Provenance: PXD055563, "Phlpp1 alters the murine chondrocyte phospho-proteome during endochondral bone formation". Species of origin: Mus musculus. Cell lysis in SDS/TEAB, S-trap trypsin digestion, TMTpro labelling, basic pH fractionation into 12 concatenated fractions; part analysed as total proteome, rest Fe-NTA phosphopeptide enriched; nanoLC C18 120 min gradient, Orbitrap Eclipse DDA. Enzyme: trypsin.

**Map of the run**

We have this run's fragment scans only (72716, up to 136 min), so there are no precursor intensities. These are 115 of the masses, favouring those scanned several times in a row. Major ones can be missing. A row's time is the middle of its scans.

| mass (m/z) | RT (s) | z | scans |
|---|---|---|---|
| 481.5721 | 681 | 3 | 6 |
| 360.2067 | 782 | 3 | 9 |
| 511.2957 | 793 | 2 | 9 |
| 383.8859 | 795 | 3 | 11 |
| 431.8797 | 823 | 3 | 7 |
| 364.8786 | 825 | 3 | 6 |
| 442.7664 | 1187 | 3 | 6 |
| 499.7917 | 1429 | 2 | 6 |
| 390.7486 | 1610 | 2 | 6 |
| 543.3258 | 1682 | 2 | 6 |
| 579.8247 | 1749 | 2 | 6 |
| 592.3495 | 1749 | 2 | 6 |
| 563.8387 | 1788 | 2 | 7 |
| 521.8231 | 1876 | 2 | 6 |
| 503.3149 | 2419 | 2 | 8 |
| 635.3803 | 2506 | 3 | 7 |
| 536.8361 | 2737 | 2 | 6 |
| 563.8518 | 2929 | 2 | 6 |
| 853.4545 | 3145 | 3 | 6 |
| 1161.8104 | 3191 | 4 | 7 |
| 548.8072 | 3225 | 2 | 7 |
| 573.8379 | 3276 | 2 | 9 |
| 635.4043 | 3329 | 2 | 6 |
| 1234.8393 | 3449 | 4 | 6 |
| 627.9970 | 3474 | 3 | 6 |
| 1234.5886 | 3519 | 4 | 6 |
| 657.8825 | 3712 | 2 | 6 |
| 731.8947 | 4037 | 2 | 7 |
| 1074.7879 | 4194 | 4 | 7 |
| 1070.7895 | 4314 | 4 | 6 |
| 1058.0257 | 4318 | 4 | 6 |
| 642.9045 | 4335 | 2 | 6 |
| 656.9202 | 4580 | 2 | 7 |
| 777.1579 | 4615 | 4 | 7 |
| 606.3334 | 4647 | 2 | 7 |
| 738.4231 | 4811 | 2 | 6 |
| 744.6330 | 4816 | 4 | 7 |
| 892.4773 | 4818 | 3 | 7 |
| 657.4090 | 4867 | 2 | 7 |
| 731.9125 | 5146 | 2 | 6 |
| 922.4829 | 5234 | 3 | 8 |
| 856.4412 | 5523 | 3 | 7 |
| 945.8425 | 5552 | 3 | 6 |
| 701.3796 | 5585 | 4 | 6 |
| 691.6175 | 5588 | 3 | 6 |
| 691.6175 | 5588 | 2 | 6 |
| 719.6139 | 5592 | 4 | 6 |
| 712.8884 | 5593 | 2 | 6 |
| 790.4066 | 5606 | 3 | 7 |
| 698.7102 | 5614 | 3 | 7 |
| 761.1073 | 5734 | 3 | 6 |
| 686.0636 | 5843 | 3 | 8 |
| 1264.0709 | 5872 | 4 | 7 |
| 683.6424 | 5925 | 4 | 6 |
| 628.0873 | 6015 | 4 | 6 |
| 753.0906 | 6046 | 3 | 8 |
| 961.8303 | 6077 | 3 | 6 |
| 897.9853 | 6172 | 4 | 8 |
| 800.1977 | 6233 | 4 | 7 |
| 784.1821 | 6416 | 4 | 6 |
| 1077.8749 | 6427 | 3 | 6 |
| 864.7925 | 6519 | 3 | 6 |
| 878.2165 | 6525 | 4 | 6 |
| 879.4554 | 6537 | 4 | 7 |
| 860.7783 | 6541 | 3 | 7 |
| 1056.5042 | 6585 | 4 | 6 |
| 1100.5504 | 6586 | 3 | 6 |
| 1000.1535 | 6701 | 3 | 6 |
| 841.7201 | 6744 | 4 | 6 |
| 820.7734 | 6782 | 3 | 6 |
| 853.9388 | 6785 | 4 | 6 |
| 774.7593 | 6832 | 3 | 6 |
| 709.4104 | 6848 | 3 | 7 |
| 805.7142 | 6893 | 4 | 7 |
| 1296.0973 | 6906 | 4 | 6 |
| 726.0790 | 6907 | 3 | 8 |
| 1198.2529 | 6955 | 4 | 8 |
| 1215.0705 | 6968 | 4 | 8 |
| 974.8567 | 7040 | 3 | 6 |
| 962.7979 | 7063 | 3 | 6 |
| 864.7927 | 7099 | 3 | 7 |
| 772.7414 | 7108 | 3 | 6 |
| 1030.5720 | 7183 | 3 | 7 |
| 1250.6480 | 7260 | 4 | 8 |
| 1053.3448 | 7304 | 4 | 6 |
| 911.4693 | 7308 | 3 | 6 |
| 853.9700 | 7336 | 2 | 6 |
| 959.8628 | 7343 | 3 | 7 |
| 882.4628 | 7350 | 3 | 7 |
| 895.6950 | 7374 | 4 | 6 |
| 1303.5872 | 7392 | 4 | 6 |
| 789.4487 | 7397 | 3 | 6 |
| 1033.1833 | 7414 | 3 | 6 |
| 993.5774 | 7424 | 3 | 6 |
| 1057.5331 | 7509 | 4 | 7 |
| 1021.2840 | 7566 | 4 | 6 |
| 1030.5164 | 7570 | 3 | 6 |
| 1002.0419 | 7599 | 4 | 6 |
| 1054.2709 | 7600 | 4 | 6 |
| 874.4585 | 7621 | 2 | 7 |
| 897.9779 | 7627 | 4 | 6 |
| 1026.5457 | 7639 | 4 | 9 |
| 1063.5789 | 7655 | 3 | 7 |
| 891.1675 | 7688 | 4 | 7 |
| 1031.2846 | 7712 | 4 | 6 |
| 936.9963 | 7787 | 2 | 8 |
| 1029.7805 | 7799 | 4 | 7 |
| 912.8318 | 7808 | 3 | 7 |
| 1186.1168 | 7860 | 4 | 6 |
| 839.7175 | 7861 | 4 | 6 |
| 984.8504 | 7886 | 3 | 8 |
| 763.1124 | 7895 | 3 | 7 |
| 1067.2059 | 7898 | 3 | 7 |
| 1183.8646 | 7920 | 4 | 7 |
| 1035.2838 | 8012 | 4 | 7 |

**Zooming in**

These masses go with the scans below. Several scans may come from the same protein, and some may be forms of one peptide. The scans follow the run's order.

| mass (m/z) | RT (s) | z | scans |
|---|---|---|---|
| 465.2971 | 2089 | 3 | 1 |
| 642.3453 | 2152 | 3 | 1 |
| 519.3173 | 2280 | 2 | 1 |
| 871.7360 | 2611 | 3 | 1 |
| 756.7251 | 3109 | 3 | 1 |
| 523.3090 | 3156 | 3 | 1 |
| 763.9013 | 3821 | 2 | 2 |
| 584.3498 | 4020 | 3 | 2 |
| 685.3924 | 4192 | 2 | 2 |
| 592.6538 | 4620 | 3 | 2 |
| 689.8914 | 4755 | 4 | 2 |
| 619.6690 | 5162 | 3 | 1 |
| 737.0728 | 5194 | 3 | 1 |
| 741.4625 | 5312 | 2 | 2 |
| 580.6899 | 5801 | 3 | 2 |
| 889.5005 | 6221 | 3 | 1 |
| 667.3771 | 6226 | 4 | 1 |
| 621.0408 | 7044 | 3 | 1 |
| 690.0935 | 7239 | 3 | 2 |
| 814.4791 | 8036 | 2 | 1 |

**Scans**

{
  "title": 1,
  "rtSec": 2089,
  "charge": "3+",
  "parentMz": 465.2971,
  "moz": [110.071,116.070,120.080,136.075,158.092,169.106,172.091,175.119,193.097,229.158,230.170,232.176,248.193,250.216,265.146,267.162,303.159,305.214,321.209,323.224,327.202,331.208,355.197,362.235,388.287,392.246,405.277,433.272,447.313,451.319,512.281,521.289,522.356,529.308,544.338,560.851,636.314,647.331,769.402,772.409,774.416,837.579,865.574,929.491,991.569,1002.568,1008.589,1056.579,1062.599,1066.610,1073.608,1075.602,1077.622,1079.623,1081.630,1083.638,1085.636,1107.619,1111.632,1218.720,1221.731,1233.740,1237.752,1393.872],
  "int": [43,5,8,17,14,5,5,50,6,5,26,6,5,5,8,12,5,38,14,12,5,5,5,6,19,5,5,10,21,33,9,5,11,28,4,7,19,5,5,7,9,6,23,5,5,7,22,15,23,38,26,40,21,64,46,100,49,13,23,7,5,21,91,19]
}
Ions assigned: 175.119 -> y1 +R, 331.208 -> y3 +GV, 529.308 -> y5 +PT, 321.209 -> y6^3 +K[TMTpro], 433.272 -> b1 +[TMTpro]-Q, 865.574 -> b2 +K[TMTpro], 560.851 -> b5^2 +PTG, 158.092 -> y1-17, 512.281 -> y5-17, 405.277 -> a1, 837.579 -> a2, 1393.872 -> parent, 305.214 -> intact tag
Top candidate: [TMTpro]-QK[TMTpro]PTGVR
Estimated confidence: 90%
Close rivals: none close
Source protein: Phosphatidylinositol 3,4,5-trisphosphate 5-phosphatase 2 (Inppl1, Q6P549)

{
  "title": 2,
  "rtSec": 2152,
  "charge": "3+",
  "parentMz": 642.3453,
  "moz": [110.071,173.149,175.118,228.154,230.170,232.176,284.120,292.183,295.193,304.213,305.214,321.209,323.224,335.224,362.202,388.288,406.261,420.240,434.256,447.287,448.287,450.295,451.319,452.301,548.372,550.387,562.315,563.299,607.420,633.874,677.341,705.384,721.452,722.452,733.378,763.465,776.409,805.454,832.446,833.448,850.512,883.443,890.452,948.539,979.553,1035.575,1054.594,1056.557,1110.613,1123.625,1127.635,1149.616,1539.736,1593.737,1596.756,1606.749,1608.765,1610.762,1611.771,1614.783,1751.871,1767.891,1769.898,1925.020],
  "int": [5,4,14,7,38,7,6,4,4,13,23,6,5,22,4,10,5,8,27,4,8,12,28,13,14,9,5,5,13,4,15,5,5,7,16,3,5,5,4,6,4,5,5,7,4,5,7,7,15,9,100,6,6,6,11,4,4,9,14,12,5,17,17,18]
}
Ions assigned: 175.118 -> y1 +R, 607.420 -> y2 +K[TMTpro], 304.213 -> y2^2, 722.452 -> y3 +D, 948.539 -> y5 +PE, 1035.575 -> y6 +S, 1149.616 -> y7 +N, 434.256 -> b1 +[TMTpro]-E, 563.299 -> b2 +E, 677.341 -> b3 +N, 776.409 -> b4 +V, 890.452 -> b5 +N, 406.261 -> a1, 1925.020 -> parent, 305.214 -> intact tag
Top candidate: [TMTpro]-EENVNSPEDK[TMTpro]R
Estimated confidence: 99%
Close rivals: none close
Source protein: Transcriptional regulator ATRX (Atrx, Q61687)

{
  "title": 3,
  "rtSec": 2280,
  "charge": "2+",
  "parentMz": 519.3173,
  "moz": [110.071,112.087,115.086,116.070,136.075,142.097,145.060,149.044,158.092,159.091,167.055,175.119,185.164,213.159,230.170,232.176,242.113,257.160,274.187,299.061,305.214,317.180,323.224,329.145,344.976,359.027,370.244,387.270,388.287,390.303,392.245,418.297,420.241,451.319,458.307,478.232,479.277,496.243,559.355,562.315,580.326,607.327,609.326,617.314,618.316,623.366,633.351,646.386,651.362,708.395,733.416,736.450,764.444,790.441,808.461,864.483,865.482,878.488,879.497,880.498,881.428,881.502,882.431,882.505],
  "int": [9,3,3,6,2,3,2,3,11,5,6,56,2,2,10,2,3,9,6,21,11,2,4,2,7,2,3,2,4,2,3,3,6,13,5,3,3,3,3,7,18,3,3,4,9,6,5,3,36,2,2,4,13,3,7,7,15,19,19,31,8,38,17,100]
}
Ions assigned: 175.119 -> y1 +R, 274.187 -> y2 +V, 387.270 -> y3 +L, 458.307 -> y4 +A, 559.355 -> y5 +T, 646.386 -> y6 +S, 392.245 -> b1 +[TMTpro]-S, 479.277 -> b2 +S, 580.326 -> b3 +T, 651.362 -> b4 +A, 764.444 -> b5 +L, 158.092 -> y1-17, 257.160 -> y2-17, 370.244 -> y3-17, 562.315 -> b3-18, 633.351 -> b4-18, 623.366 -> a4, 736.450 -> a5, 112.087 -> imm(R-17), 305.214 -> intact tag
Top candidate: [TMTpro]-SSTALVR
Estimated confidence: 75%
Close rivals: none close

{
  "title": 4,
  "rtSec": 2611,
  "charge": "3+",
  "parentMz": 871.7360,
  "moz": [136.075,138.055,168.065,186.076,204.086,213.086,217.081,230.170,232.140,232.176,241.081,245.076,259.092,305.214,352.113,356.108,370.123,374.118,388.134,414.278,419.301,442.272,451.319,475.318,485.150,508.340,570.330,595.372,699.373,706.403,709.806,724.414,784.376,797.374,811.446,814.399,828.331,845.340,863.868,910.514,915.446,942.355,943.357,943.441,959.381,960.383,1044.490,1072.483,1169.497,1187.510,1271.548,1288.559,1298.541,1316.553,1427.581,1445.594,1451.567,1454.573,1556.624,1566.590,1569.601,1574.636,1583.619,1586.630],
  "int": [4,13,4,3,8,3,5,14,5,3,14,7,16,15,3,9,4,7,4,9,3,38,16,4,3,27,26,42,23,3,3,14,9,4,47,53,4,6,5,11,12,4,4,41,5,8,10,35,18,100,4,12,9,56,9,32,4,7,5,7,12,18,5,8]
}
Ions assigned: 451.319 -> y1 +K[TMTpro], 508.340 -> y2 +G, 595.372 -> y3 +S, 724.414 -> y4 +E, 811.446 -> y5 +S, 910.514 -> y6 +V, 442.272 -> b1 +[TMTpro]-H, 570.330 -> b2 +Q, 699.373 -> b3 +E, 814.399 -> b4 +D, 943.441 -> b5 +E, 1072.483 -> b6 +E, 1187.510 -> b7 +D, 1316.553 -> b8 +E, 1445.594 -> b9 +E, 1574.636 -> b10 +E, 706.403 -> y4-18, 797.374 -> b4-17, 1169.497 -> b7-18, 1298.541 -> b8-18, 1427.581 -> b9-18, 1556.624 -> b10-18, 414.278 -> a1, 915.446 -> a5, 1044.490 -> a6, 1288.559 -> a8, 217.081 -> SE internal, 241.081 -> EE-18 internal, 245.076 -> ED internal, 259.092 -> EE internal, 356.108 -> EDE-18 internal, 370.123 -> EEE-18 internal, 374.118 -> EDE internal, 388.134 -> EEE internal, 305.214 -> intact tag
Top candidate: [TMTpro]-HQEDEEDEEEEVSESGK[TMTpro]
Estimated confidence: 99%
Close rivals: none close
Source protein: Pre-mRNA-splicing factor ATP-dependent RNA helicase DHX16 (Dhx16, Q921Y1)

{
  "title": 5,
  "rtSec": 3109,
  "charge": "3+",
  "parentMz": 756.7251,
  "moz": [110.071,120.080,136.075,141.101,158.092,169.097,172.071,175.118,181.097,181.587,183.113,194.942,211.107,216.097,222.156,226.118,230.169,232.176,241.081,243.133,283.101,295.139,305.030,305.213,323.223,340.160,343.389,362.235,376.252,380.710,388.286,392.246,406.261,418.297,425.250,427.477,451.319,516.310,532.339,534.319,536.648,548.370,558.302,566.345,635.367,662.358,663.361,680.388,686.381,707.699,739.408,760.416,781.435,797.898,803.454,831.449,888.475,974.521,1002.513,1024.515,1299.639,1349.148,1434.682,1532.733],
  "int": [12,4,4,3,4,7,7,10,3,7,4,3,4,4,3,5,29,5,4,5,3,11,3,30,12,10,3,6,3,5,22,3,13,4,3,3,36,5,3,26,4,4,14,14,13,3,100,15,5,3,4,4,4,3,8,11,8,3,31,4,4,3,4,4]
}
Ions assigned: 451.319 -> y1 +K[TMTpro], 566.345 -> y2 +D, 680.388 -> y3 +N, 781.435 -> y4 +T, 1024.515 -> y6 +EN, 406.261 -> b1 +[TMTpro]-T, 534.319 -> b2 +Q, 663.361 -> b3 +E, 760.416 -> b4 +P, 831.449 -> b5 +A, 888.475 -> b6 +G, 1002.513 -> b7 +N, 516.310 -> b2-18, 635.367 -> a3, 803.454 -> a5, 974.521 -> a7, 141.101 -> PA-28 internal, 169.097 -> PA internal, 172.071 -> GN internal, 216.097 -> NT internal, 226.118 -> PAG internal, 243.133 -> LE internal, 340.160 -> PAGN internal, 305.213 -> intact tag
Top candidate: [TMTpro]-TQEPAGNLEENTNDK[TMTpro]
Estimated confidence: 99%
Close rivals: none close
Source protein: Cyclin-dependent kinase 12 (Cdk12, Q14AX6)

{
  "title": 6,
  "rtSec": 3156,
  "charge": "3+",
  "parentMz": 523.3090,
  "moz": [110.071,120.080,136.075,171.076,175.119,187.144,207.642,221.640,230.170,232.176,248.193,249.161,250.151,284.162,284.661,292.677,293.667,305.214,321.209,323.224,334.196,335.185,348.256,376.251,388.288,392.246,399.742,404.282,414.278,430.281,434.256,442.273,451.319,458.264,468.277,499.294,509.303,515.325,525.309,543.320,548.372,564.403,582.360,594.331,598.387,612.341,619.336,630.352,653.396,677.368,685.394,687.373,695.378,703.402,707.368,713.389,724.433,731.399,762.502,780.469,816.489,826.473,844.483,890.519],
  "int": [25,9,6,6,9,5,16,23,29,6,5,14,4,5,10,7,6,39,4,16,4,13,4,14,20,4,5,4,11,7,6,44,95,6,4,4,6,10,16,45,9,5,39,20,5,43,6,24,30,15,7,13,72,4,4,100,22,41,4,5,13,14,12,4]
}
Ions assigned: 451.319 -> y1 +K[TMTpro], 582.360 -> y2 +M, 653.396 -> y3 +A, 724.433 -> y4 +A, 442.273 -> b1 +[TMTpro]-H, 221.640 -> b1^2, 543.320 -> b2 +T, 630.352 -> b3 +S, 731.399 -> b4 +T, 844.483 -> b5 +L, 458.264 -> b6^2 +A, 525.309 -> b2-18, 612.341 -> b3-18, 713.389 -> b4-18, 826.473 -> b5-18, 414.278 -> a1, 515.325 -> a2, 703.402 -> a4, 816.489 -> a5, 110.071 -> imm(H), 305.214 -> intact tag
Top candidate: [TMTpro]-HTSTLAAMK[TMTpro]
Estimated confidence: 99%
Close rivals: none close
Source protein: Cohesin subunit SA-1 (Stag1, Q9D3E6) (or a close relative)

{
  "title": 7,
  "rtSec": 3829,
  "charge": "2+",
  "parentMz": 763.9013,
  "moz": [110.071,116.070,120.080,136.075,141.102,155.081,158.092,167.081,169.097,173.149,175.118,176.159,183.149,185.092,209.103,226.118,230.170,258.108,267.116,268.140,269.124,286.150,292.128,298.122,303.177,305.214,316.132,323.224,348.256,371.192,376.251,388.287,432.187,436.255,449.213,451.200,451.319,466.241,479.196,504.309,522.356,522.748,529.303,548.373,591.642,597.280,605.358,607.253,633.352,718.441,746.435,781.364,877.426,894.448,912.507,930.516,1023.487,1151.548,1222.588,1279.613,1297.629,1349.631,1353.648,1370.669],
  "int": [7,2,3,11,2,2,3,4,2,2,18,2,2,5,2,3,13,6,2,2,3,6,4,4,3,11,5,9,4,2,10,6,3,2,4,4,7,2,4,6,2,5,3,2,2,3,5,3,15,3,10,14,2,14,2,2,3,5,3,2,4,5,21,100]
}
Ions assigned: 175.118 -> y1 +R, 303.177 -> y2 +Q, 466.241 -> y3 +Y, 597.280 -> y4 +M, 781.364 -> y6 +PS, 894.448 -> y7 +L, 1023.487 -> y8 +E, 1151.548 -> y9 +Q, 376.251 -> b1 +[TMTpro]-A, 504.309 -> b2 +Q, 633.352 -> b3 +E, 746.435 -> b4 +L, 930.516 -> b6 +PS, 158.092 -> y1-17, 286.150 -> y2-17, 449.213 -> y3-17, 877.426 -> y7-17, 912.507 -> b6-18, 348.256 -> a1, 605.358 -> a3, 718.441 -> a4, 298.122 -> PSM-18 internal, 316.132 -> PSM internal, 371.192 -> QEL internal, 479.196 -> PSMY internal, 607.253 -> PSMYQ internal, 136.075 -> imm(Y), 305.214 -> intact tag
Top candidate: [TMTpro]-AQELPSMYQR
Estimated confidence: 99%
Close rivals: none close
Source protein: Prohibitin-2 (Phb2, O35129)

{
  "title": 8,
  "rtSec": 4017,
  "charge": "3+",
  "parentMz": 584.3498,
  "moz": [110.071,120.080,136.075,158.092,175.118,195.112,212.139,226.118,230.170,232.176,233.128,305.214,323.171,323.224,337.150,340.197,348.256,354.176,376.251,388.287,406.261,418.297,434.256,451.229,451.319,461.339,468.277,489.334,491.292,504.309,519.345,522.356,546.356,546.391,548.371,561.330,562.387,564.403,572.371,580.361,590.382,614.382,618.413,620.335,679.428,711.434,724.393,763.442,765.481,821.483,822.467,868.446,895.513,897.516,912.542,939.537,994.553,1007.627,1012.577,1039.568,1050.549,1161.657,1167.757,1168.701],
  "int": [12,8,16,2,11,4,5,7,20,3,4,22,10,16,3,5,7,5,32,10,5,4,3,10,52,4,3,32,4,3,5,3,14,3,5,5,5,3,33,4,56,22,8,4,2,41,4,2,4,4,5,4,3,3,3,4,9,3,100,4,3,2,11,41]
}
Ions assigned: 451.319 -> y1 +K[TMTpro], 614.382 -> y2 +Y, 711.434 -> y3 +P, 1161.657 -> y7, 376.251 -> b1 +[TMTpro]-A, 489.334 -> b2 +I, 590.382 -> b3 +T, 912.542 -> b6 +PPQ, 821.483 -> y4-18, 822.467 -> y4-17, 572.371 -> b3-18, 895.513 -> b6-17, 348.256 -> a1, 461.339 -> a2, 562.387 -> a3, 195.112 -> PP internal, 226.118 -> PQ internal, 323.171 -> PPQ internal, 354.176 -> PQQ internal, 451.229 -> PPQQ internal, 136.075 -> imm(Y), 305.214 -> intact tag
Top candidate: [TMTpro]-AITPPQQPYK[TMTpro]
Estimated confidence: 99%
Close rivals: none close
Source protein: Cyclin-dependent kinase 12 (Cdk12, Q14AX6)

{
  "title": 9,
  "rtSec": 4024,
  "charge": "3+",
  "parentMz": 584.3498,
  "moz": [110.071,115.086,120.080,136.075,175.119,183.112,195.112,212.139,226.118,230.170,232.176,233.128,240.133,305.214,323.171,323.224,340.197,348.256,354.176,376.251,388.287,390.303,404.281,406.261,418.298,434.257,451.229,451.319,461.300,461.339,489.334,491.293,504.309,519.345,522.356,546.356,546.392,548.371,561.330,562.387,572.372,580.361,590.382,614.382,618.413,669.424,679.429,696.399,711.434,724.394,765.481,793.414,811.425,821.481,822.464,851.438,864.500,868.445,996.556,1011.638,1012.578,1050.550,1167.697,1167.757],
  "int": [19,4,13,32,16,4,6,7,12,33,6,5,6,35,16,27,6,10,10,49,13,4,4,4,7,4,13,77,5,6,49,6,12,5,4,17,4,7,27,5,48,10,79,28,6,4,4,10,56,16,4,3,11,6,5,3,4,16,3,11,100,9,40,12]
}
Same precursor as scan 8 and at about the same time. Recurring here: that scan's b1, b2, b3, y1, y2 and y3.
Ions assigned: 451.319 -> y1 +K[TMTpro], 614.382 -> y2 +Y, 711.434 -> y3 +P, 376.251 -> b1 +[TMTpro]-A, 489.334 -> b2 +I, 590.382 -> b3 +T, 821.481 -> y4-18, 822.464 -> y4-17, 572.372 -> b3-18, 669.424 -> b4-18, 348.256 -> a1, 461.339 -> a2, 562.387 -> a3, 195.112 -> PP internal, 226.118 -> PQ internal, 323.171 -> PPQ internal, 354.176 -> PQQ internal, 451.229 -> PPQQ internal, 136.075 -> imm(Y), 305.214 -> intact tag
Top candidate: [TMTpro]-AITPPQQPYK[TMTpro]
Estimated confidence: 99%
Close rivals: none close
Source protein: Cyclin-dependent kinase 12 (Cdk12, Q14AX6)

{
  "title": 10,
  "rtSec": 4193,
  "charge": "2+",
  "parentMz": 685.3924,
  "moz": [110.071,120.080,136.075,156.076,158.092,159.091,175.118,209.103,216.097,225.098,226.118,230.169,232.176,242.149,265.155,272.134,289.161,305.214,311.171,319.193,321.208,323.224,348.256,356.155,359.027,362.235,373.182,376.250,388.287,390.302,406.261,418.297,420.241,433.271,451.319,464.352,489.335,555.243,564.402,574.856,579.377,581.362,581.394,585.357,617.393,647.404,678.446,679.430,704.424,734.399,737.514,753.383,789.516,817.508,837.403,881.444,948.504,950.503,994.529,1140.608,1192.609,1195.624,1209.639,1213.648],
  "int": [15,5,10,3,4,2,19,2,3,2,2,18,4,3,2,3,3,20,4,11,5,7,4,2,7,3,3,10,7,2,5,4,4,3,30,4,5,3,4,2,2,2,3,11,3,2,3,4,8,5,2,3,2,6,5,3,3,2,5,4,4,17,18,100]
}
Ions assigned: 175.118 -> y1 +R, 289.161 -> y2 +N, 753.383 -> y6, 881.444 -> y7 +Q, 994.529 -> y8 +L, 376.250 -> b1 +[TMTpro]-A, 489.335 -> b2 +L, 617.393 -> b3 +Q, 704.424 -> b4 +S, 817.508 -> b5 +L, 158.092 -> y1-17, 272.134 -> y2-17, 373.182 -> y3-17, 348.256 -> a1, 789.516 -> a5, 136.075 -> imm(Y), 305.214 -> intact tag
Top candidate: [TMTpro]-ALQSLYTNR
Estimated confidence: 99%
Close rivals: none close
Source protein: Cohesin subunit SA-1 (Stag1, Q9D3E6)

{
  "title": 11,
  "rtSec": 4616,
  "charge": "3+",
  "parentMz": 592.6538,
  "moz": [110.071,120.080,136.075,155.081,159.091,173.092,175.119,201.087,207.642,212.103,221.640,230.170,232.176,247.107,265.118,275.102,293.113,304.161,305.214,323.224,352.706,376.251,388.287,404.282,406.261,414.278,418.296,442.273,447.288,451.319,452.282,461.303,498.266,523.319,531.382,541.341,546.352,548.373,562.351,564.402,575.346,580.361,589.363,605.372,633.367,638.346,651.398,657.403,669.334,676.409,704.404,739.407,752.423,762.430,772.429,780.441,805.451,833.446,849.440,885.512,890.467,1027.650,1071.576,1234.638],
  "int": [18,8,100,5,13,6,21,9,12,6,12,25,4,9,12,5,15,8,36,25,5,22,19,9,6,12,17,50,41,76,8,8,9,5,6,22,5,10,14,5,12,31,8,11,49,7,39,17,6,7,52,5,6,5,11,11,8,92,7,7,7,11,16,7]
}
Ions assigned: 451.319 -> y1 +K[TMTpro], 580.361 -> y2 +E, 651.398 -> y3 +A, 780.441 -> y4 +E, 376.251 -> b1 +[TMTpro]-A, 447.288 -> b2 +A, 633.367 -> b3 +W, 704.404 -> b4 +A, 833.446 -> b5 +E, 562.351 -> y2-18, 762.430 -> y4-18, 605.372 -> a3, 676.409 -> a4, 805.451 -> a5, 173.092 -> AE-28 internal, 201.087 -> AE internal, 265.118 -> EY-28 internal, 275.102 -> EY-18 internal, 293.113 -> EY internal, 136.075 -> imm(Y), 159.091 -> imm(W), 305.214 -> intact tag
Top candidate: [TMTpro]-AAWAEYEAEK[TMTpro]
Estimated confidence: 99%
Close rivals: none close
Source protein: Transcriptional regulator ATRX (Atrx, Q61687)

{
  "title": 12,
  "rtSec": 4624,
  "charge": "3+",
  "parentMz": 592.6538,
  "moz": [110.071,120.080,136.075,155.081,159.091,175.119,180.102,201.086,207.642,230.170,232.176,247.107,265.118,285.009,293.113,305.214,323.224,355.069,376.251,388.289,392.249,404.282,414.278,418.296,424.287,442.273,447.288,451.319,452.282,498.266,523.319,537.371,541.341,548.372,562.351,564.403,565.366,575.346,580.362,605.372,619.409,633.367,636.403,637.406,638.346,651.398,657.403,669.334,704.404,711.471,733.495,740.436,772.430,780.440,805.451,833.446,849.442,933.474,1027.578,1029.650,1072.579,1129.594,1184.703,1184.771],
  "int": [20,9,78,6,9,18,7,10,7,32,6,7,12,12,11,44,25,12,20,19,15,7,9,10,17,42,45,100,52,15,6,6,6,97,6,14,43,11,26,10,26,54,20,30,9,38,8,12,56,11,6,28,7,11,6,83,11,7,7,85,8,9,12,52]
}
The same precursor as scan 11 and at about the same time. The peaks in common include scan 11's b2, b3, b4, b5, y1, y2, y3 and y4.
Ions assigned: 451.319 -> y1 +K[TMTpro], 580.362 -> y2 +E, 651.398 -> y3 +A, 780.440 -> y4 +E, 376.251 -> b1 +[TMTpro]-A, 447.288 -> b2 +A, 633.367 -> b3 +W, 704.404 -> b4 +A, 833.446 -> b5 +E, 562.351 -> y2-18, 605.372 -> a3, 805.451 -> a5, 136.075 -> imm(Y), 159.091 -> imm(W), 305.214 -> intact tag
Top candidate: [TMTpro]-AAWAEYEAEK[TMTpro]
Estimated confidence: 99%
Close rivals: none close
Source protein: Transcriptional regulator ATRX (Atrx, Q61687)

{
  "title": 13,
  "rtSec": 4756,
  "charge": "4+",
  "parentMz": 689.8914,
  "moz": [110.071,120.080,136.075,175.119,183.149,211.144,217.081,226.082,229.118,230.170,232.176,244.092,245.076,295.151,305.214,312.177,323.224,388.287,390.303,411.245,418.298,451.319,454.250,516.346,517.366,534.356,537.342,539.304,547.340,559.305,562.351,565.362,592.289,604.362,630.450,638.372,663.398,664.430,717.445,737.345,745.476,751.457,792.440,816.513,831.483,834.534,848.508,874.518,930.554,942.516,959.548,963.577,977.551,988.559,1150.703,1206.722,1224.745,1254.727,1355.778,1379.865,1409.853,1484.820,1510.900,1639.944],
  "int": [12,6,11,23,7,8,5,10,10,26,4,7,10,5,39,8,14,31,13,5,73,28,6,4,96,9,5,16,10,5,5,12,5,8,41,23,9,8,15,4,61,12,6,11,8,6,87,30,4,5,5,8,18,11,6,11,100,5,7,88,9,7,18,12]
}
Ions assigned: 175.119 -> y1 +R, 312.177 -> y2 +H, 411.245 -> y3 +V, 539.304 -> y4 +Q, 638.372 -> y5 +V, 751.457 -> y6 +L, 848.508 -> y7 +P, 977.551 -> y8 +E, 1409.853 -> y9 +K[TMTpro], 1510.900 -> y10 +T, 1639.944 -> y11 +E, 418.298 -> b1 +[TMTpro]-L, 517.366 -> b2 +V, 630.450 -> b3 +L, 745.476 -> b4 +D, 874.518 -> b5 +E, 988.559 -> b6 +N, 295.151 -> y2-17, 831.483 -> y7-17, 959.548 -> y8-18, 390.303 -> a1, 183.149 -> PL-28 internal, 211.144 -> PL internal, 217.081 -> DE-28 internal, 226.082 -> EN-18 internal, 229.118 -> LD internal, 244.092 -> EN internal, 245.076 -> DE internal, 516.346 -> TK[TMTpro]-18 internal, 534.356 -> TK[TMTpro] internal, 537.342 -> PLVQV internal, 562.351 -> K[TMTpro]E internal, 663.398 -> ETK[TMTpro] internal, 792.440 -> EETK[TMTpro] internal, 110.071 -> imm(H), 305.214 -> intact tag
Top candidate: [TMTpro]-LVLDENEETK[TMTpro]EPLVQVHR
Estimated confidence: 99%
Close rivals: none close
Source protein: Transcriptional regulator ATRX (Atrx, Q61687)

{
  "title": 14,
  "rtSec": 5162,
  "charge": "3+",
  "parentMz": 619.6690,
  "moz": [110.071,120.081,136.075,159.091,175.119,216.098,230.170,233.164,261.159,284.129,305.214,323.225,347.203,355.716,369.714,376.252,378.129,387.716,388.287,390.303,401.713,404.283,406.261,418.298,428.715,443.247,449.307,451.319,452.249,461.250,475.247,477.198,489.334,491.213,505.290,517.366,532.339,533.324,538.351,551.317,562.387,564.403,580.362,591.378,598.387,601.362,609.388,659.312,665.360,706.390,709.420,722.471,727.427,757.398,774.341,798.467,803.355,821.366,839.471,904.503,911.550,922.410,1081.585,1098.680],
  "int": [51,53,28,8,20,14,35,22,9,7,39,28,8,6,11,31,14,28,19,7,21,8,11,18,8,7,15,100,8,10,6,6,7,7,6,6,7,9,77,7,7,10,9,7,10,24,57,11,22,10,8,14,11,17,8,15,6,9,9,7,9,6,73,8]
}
Ions assigned: 451.319 -> y1 +K[TMTpro], 538.351 -> y2 +S, 609.388 -> y3 +A, 722.471 -> y4 +L, 261.159 -> b2 +IF, 491.213 -> b4 +DD, 821.366 -> b8, 591.378 -> y3-18, 803.355 -> b8-18, 233.164 -> a2, 378.129 -> FDD internal, 477.198 -> FDDV internal, 120.081 -> imm(F), 305.214 -> intact tag
Top candidate: IFDDVSSGVSQLASK[TMTpro]
Estimated confidence: 99%
Close rivals: none close
Source protein: ADP-ribosylation factor GTPase-activating protein 1 (Arfgap1, Q9EPJ9)

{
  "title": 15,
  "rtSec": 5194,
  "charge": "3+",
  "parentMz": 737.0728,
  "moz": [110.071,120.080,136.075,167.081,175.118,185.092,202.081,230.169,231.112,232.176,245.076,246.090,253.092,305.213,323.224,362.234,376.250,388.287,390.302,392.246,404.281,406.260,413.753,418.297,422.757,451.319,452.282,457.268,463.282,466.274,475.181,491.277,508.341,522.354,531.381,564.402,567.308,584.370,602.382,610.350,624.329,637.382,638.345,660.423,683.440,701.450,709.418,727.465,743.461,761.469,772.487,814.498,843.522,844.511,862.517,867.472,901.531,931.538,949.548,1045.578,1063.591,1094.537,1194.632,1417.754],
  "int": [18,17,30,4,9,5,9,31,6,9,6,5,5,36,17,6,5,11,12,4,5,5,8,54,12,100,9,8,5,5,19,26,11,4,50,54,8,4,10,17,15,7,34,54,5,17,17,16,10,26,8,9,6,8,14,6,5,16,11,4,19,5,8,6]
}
Ions assigned: 451.319 -> y1 +K[TMTpro], 564.402 -> y2 +I, 727.465 -> y3 +Y, 814.498 -> y4 +S, 901.531 -> y5 +S, 418.297 -> b1 +[TMTpro]-L, 531.381 -> b2 +I, 660.423 -> b3 +E, 761.469 -> b4 +T, 862.517 -> b5 +T, 949.548 -> b6 +S, 1063.591 -> b7 +N, 1194.632 -> b8 +M, 743.461 -> b4-18, 844.511 -> b5-18, 931.538 -> b6-18, 1045.578 -> b7-18, 390.302 -> a1, 202.081 -> SN internal, 246.090 -> NM internal, 136.075 -> imm(Y), 305.213 -> intact tag
Top candidate: [TMTpro]-LIETTSNMNSSYIK[TMTpro]
Estimated confidence: 99%
Close rivals: none close
Source protein: Transcriptional regulator ATRX (Atrx, Q61687)

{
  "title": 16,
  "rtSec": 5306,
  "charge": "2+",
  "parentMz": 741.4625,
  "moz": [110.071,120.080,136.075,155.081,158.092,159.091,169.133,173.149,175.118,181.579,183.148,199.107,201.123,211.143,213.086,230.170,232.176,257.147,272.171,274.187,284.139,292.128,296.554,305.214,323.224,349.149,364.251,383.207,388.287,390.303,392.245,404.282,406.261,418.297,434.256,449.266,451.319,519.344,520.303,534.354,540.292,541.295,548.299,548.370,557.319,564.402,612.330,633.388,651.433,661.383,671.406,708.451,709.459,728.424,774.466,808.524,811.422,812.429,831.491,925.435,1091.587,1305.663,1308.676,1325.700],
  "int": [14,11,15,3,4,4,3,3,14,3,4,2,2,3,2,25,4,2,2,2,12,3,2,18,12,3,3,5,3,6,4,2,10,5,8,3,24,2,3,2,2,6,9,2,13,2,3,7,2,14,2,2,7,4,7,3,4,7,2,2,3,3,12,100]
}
Ions assigned: 451.319 -> y1 +K[TMTpro], 564.402 -> y2 +I, 651.433 -> y3 +S, 708.451 -> y4 +G, 434.256 -> b1 +[TMTpro]-E, 548.299 -> b2 +N, 661.383 -> b3 +L, 774.466 -> b4 +L, 831.491 -> b5 +G, 406.261 -> a1, 520.303 -> a2, 633.388 -> a3, 305.214 -> intact tag
Top candidate: [TMTpro]-ENLLGSIK[TMTpro]
Estimated confidence: 99%
Close rivals: none close
Source protein: Transcriptional regulator ATRX (Atrx, Q61687)

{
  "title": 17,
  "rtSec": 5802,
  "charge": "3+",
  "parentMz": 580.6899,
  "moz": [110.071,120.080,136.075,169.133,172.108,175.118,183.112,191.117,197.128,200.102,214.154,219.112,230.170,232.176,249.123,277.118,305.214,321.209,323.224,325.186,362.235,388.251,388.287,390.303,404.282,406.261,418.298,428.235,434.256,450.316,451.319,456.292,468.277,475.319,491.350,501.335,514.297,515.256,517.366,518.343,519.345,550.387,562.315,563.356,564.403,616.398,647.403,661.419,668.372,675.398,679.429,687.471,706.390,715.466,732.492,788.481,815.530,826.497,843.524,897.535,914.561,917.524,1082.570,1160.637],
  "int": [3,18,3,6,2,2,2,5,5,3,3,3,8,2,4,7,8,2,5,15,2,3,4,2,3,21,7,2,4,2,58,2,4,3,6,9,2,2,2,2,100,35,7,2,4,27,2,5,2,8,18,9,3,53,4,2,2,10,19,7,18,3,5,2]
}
Ions assigned: 451.319 -> y1 +K[TMTpro], 550.387 -> y2 +V, 679.429 -> y3 +E, 826.497 -> y4 +F, 897.535 -> y5 +A, 406.261 -> b1 +[TMTpro]-T, 519.345 -> b2 +I, 616.398 -> b3 +P, 715.466 -> b4 +V, 843.524 -> b5 +Q, 914.561 -> b6 +A, 661.419 -> y3-18, 501.335 -> b2-18, 491.350 -> a2, 687.471 -> a4, 815.530 -> a5, 169.133 -> PV-28 internal, 172.108 -> QA-28 internal, 191.117 -> AF-28 internal, 197.128 -> PV internal, 200.102 -> QA internal, 219.112 -> AF internal, 249.123 -> FE-28 internal, 277.118 -> FE internal, 325.186 -> PVQ internal, 120.080 -> imm(F), 305.214 -> intact tag
Top candidate: [TMTpro]-TIPVQAFEVK[TMTpro]
Estimated confidence: 99%
Close rivals: none close
Source protein: Phosphatidylinositol 3,4,5-trisphosphate 5-phosphatase 2 (Inppl1, Q6P549)

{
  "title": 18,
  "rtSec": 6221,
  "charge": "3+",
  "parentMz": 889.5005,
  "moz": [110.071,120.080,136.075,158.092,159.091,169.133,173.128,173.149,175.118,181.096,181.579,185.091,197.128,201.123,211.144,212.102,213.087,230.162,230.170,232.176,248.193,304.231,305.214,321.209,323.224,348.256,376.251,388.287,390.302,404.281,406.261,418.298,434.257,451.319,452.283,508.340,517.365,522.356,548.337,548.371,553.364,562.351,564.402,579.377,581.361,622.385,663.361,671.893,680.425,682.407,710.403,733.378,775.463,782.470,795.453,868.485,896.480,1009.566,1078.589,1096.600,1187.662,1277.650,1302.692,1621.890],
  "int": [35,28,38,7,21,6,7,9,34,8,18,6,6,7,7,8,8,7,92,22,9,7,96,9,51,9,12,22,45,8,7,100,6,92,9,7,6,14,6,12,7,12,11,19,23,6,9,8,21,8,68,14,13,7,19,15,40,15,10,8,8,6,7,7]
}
Ions assigned: 451.319 -> y1 +K[TMTpro], 522.356 -> y2 +A, 579.377 -> y3 +G, 680.425 -> y4 +T, 795.453 -> y5 +D, 671.893 -> y7^2 +K[TMTpro]D, 418.298 -> b1 +[TMTpro]-L, 581.361 -> b2 +Y, 710.403 -> b3 +E, 896.480 -> b4 +W, 1009.566 -> b5 +I, 1096.600 -> b6 +S, 562.351 -> y3-17, 1078.589 -> b6-18, 390.302 -> a1, 553.364 -> a2, 682.407 -> a3, 868.485 -> a4, 173.128 -> IS-28 internal, 201.123 -> IS internal, 548.337 -> DK[TMTpro] internal, 663.361 -> DK[TMTpro]D internal, 136.075 -> imm(Y), 159.091 -> imm(W), 305.214 -> intact tag
Top candidate: [TMTpro]-LYEWISIDK[TMTpro]DDTGAK[TMTpro]
Estimated confidence: 99%
Close rivals: none close
Source protein: Phosphatidylinositol 3,4,5-trisphosphate 5-phosphatase 2 (Inppl1, Q6P549)

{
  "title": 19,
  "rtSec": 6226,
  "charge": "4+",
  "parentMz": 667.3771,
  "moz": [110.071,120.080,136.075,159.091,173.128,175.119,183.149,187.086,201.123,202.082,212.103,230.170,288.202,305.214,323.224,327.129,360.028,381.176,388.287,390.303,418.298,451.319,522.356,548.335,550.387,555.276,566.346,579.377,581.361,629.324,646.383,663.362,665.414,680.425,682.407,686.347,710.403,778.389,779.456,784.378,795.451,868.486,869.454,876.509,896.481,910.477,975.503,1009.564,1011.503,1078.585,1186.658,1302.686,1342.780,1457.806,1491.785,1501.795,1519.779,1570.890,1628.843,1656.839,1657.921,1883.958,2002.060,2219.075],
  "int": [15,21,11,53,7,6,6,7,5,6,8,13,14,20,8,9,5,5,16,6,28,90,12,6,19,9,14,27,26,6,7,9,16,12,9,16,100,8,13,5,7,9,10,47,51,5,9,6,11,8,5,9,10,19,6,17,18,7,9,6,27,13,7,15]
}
The same neutral mass as scan 18, in a different charge state and at about the same time. Recurring here: scan 18's b3, b4, b5, y1, y2, y3, y4 and y5.
Ions assigned: 451.319 -> y1 +K[TMTpro], 522.356 -> y2 +A, 579.377 -> y3 +G, 680.425 -> y4 +T, 795.451 -> y5 +D, 910.477 -> y6 +D, 1342.780 -> y7 +K[TMTpro], 1457.806 -> y8 +D, 1570.890 -> y9 +I, 1657.921 -> y10 +S, 418.298 -> b1 +[TMTpro]-L, 581.361 -> b2 +Y, 710.403 -> b3 +E, 896.481 -> b4 +W, 1009.564 -> b5 +I, 1078.585 -> b6-18, 390.303 -> a1, 682.407 -> a3, 868.486 -> a4, 173.128 -> IS-28 internal, 201.123 -> IS internal, 548.335 -> DK[TMTpro] internal, 663.362 -> DK[TMTpro]D internal, 778.389 -> DK[TMTpro]DD internal, 136.075 -> imm(Y), 159.091 -> imm(W), 305.214 -> intact tag
Top candidate: [TMTpro]-LYEWISIDK[TMTpro]DDTGAK[TMTpro]
Estimated confidence: 99%
Close rivals: none close
Source protein: Phosphatidylinositol 3,4,5-trisphosphate 5-phosphatase 2 (Inppl1, Q6P549)

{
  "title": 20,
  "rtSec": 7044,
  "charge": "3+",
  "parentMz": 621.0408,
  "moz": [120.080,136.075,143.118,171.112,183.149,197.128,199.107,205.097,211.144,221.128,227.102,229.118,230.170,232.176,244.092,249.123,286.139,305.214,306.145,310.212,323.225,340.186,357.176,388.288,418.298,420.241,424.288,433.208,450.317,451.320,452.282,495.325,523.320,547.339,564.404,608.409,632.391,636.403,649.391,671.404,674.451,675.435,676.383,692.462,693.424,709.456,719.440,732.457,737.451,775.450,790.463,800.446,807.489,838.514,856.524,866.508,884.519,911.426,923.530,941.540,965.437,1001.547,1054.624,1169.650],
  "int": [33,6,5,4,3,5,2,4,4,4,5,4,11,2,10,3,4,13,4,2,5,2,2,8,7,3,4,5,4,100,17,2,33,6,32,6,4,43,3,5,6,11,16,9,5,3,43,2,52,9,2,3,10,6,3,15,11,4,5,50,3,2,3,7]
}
Ions assigned: 451.320 -> y1 +K[TMTpro], 564.404 -> y2 +I, 692.462 -> y3 +Q, 807.489 -> y4 +D, 452.282 -> b1 +[TMTpro]-F, 523.320 -> b2 +A, 636.403 -> b3 +L, 737.451 -> b4 +T, 884.519 -> b5 +F, 941.540 -> b6 +G, 1054.624 -> b7 +L, 1169.650 -> b8 +D, 674.451 -> y3-18, 675.435 -> y3-17, 790.463 -> y4-17, 719.440 -> b4-18, 866.508 -> b5-18, 923.530 -> b6-18, 424.288 -> a1, 495.325 -> a2, 608.409 -> a3, 709.456 -> a4, 856.524 -> a5, 143.118 -> GL-28 internal, 171.112 -> GL internal, 205.097 -> FG internal, 221.128 -> TF-28 internal, 229.118 -> LD internal, 244.092 -> DQ internal, 249.123 -> TF internal, 286.139 -> GLD internal, 306.145 -> TFG internal, 357.176 -> LDQ internal, 433.208 -> FGLD internal, 120.080 -> imm(F), 305.214 -> intact tag
Top candidate: [TMTpro]-FALTFGLDQIK[TMTpro]
Estimated confidence: 50%
Close rivals: [TMTpro]-FALTFGLDQLK[TMTpro], probability 50%
Source protein: Cohesin subunit SA-1 (Stag1, Q9D3E6) (or a close relative)

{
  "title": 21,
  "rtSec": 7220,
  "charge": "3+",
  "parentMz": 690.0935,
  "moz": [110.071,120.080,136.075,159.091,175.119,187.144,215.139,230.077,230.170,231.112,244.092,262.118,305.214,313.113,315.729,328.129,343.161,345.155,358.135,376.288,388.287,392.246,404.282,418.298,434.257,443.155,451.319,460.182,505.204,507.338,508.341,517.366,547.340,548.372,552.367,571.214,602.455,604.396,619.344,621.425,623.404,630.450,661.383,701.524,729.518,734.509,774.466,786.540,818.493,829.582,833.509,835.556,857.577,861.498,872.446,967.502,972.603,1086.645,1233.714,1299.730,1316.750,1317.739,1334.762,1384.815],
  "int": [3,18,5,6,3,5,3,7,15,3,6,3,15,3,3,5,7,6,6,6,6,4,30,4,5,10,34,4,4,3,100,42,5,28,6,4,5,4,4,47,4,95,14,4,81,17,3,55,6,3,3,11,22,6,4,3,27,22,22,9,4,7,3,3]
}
Ions assigned: 451.319 -> y1 +K[TMTpro], 508.341 -> y2 +G, 621.425 -> y3 +L, 734.509 -> y4 +L, 835.556 -> y5 +T, 404.282 -> b1 +[TMTpro]-V, 517.366 -> b2 +L, 630.450 -> b3 +L, 729.518 -> b4 +V, 786.540 -> b5 +G, 857.577 -> b6 +A, 972.603 -> b7 +D, 1086.645 -> b8 +N, 1233.714 -> b9 +F, 1334.762 -> b10 +T, 604.396 -> y3-17, 1316.750 -> b10-18, 1317.739 -> b10-17, 376.288 -> a1, 602.455 -> a3, 701.524 -> a4, 829.582 -> a6, 187.144 -> TL-28 internal, 215.139 -> TL internal, 230.077 -> DN internal, 244.092 -> GAD internal, 262.118 -> NF internal, 343.161 -> VGAD internal, 358.135 -> GADN internal, 120.080 -> imm(F), 305.214 -> intact tag
Top candidate: [TMTpro]-VLLVGADNFTLLGK[TMTpro]
Estimated confidence: 99%
Close rivals: none close
Source protein: Large ribosomal subunit protein bL21m (Mrpl21, Q9D1N9)

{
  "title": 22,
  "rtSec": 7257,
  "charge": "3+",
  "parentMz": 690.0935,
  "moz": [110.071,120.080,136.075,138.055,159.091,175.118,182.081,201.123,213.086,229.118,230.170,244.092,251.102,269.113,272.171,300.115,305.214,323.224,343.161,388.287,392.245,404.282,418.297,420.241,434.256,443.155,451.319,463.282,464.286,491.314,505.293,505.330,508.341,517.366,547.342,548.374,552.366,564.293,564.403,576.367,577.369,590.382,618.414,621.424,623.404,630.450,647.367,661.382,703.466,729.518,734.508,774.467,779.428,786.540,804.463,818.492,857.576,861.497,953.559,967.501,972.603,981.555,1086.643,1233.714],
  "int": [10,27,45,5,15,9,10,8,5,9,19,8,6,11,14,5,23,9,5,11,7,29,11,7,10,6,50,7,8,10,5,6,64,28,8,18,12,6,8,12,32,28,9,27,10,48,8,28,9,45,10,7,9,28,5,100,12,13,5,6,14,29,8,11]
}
The same precursor as scan 21. The peaks in common include scan 21's b6, b7, b8, b9, y1, y2, y3 and y4.
Ions assigned: 451.319 -> y1 +K[TMTpro], 508.341 -> y2 +G, 621.424 -> y3 +L, 734.508 -> y4 +L, 404.282 -> b1 +[TMTpro]-V, 517.366 -> b2 +L, 630.450 -> b3 +L, 729.518 -> b4 +V, 786.540 -> b5 +G, 857.576 -> b6 +A, 972.603 -> b7 +D, 1086.643 -> b8 +N, 1233.714 -> b9 +F, 491.314 -> y2-17, 244.092 -> GAD internal, 343.161 -> VGAD internal, 120.080 -> imm(F), 305.214 -> intact tag
Top candidate: [TMTpro]-VLLVGADNFTLLGK[TMTpro]
Estimated confidence: 99%
Close rivals: none close
Source protein: Large ribosomal subunit protein bL21m (Mrpl21, Q9D1N9)

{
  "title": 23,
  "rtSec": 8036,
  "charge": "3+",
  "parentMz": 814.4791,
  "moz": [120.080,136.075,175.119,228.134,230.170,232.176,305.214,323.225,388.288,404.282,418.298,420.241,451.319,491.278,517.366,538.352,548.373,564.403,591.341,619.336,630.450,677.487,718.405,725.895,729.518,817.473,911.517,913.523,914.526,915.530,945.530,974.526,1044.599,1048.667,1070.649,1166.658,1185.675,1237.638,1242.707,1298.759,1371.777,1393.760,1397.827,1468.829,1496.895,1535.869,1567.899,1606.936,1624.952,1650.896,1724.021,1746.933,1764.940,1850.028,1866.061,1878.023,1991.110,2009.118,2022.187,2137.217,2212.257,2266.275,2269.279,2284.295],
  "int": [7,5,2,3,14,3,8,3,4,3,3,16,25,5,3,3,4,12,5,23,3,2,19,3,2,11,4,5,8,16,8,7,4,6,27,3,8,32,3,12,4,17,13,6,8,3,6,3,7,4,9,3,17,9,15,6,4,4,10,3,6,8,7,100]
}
Ions assigned: 451.319 -> y1 +K[TMTpro], 564.403 -> y2 +L, 677.487 -> y3 +I, 1048.667 -> y7, 1185.675 -> y8 +D[Cation:Na], 1298.759 -> y9 +L, 1397.827 -> y10 +V, 1496.895 -> y11 +V, 1624.952 -> y12 +Q, 1724.021 -> y13 +V, 2022.187 -> y16 +AQV, 420.241 -> b1 +[TMTpro]-D, 491.278 -> b2 +A, 619.336 -> b3 +Q, 718.405 -> b4 +V, 817.473 -> b5 +V, 945.530 -> b6 +Q, 1044.599 -> b7 +V, 1393.760 -> b10 +VLD[Cation:Na], 1650.896 -> b13 +GLS, 1764.940 -> b14 +N, 1878.023 -> b15 +I, 1991.110 -> b16 +L, 1606.936 -> y12-18, 1746.933 -> b14-18, 591.341 -> a3, 1850.028 -> a15, 228.134 -> QV internal, 305.214 -> intact tag
Top candidate: [TMTpro]-DAQVVQVVLDGLSNILK[TMTpro] with a sodium ion in place of a proton (+21.982 Da) (unlocalised)
Estimated confidence: 90%
Close rivals: none close
Source protein: Importin subunit alpha-3 (Kpna4, O35343)

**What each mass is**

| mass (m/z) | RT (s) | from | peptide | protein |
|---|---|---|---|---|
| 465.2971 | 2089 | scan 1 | [TMTpro]-QK[TMTpro]PTGVR | Inppl1 |
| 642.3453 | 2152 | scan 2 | [TMTpro]-EENVNSPEDK[TMTpro]R | Atrx |
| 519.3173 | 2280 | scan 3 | [TMTpro]-SSTALVR (uncertain) | - |
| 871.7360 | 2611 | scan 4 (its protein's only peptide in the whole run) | [TMTpro]-HQEDEEDEEEEVSESGK[TMTpro] | Dhx16 (rests on one peptide) |
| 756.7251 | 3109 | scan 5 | [TMTpro]-TQEPAGNLEENTNDK[TMTpro] | Cdk12 |
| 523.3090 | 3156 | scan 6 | [TMTpro]-HTSTLAAMK[TMTpro] | Stag1 (or a close relative) |
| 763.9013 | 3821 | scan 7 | [TMTpro]-AQELPSMYQR | Phb2 |
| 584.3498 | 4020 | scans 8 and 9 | [TMTpro]-AITPPQQPYK[TMTpro] | Cdk12 |
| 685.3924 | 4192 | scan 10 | [TMTpro]-ALQSLYTNR | Stag1 |
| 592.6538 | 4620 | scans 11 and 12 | [TMTpro]-AAWAEYEAEK[TMTpro] | Atrx |
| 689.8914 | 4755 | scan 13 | [TMTpro]-LVLDENEETK[TMTpro]EPLVQVHR | Atrx |
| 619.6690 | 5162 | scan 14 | IFDDVSSGVSQLASK[TMTpro] | Arfgap1 |
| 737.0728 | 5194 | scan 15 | [TMTpro]-LIETTSNMNSSYIK[TMTpro] | Atrx |
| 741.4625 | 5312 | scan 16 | [TMTpro]-ENLLGSIK[TMTpro] | Atrx |
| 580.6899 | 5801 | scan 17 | [TMTpro]-TIPVQAFEVK[TMTpro] | Inppl1 |
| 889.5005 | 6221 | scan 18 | [TMTpro]-LYEWISIDK[TMTpro]DDTGAK[TMTpro] | Inppl1 |
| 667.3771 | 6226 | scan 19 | [TMTpro]-LYEWISIDK[TMTpro]DDTGAK[TMTpro] | Inppl1 |
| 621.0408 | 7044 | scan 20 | [TMTpro]-FALTFGLDQIK[TMTpro] (I or L uncertain) | Stag1 (or a close relative) |
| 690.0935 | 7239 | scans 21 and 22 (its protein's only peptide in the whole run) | [TMTpro]-VLLVGADNFTLLGK[TMTpro] | Mrpl21 (rests on one peptide) |
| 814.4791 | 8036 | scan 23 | [TMTpro]-DAQVVQVVLDGLSNILK[TMTpro] plus a sodium ion in place of a proton (+21.982 Da), site not determined | Kpna4 |

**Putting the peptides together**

- Scans 1, 17, 18 and 19: 3 peptides of Phosphatidylinositol 3,4,5-trisphosphate 5-phosphatase 2 (Inppl1, Q6P549). These scans cover residues 307-316, 677-683 and 886-900 of its 1257 residues.
- Scans 2, 11, 12, 13, 15 and 16: 5 peptides of Transcriptional regulator ATRX (Atrx, Q61687). These scans cover residues 360-373, 907-917, 1522-1539, 1752-1759 and 2256-2265 of its 2476 residues.
- Scans 5, 8 and 9: 2 peptides of Cyclin-dependent kinase 12 (Cdk12, Q14AX6). These scans cover residues 686-695 and 1216-1230 of its 1484 residues.
- Scans 6, 10 and 20: 3 peptides of Cohesin subunit SA-1 (Stag1, Q9D3E6). These scans cover residues 220-228, 353-361 and 959-969 of its 1258 residues. 2 of the peptides could also come from a close relative.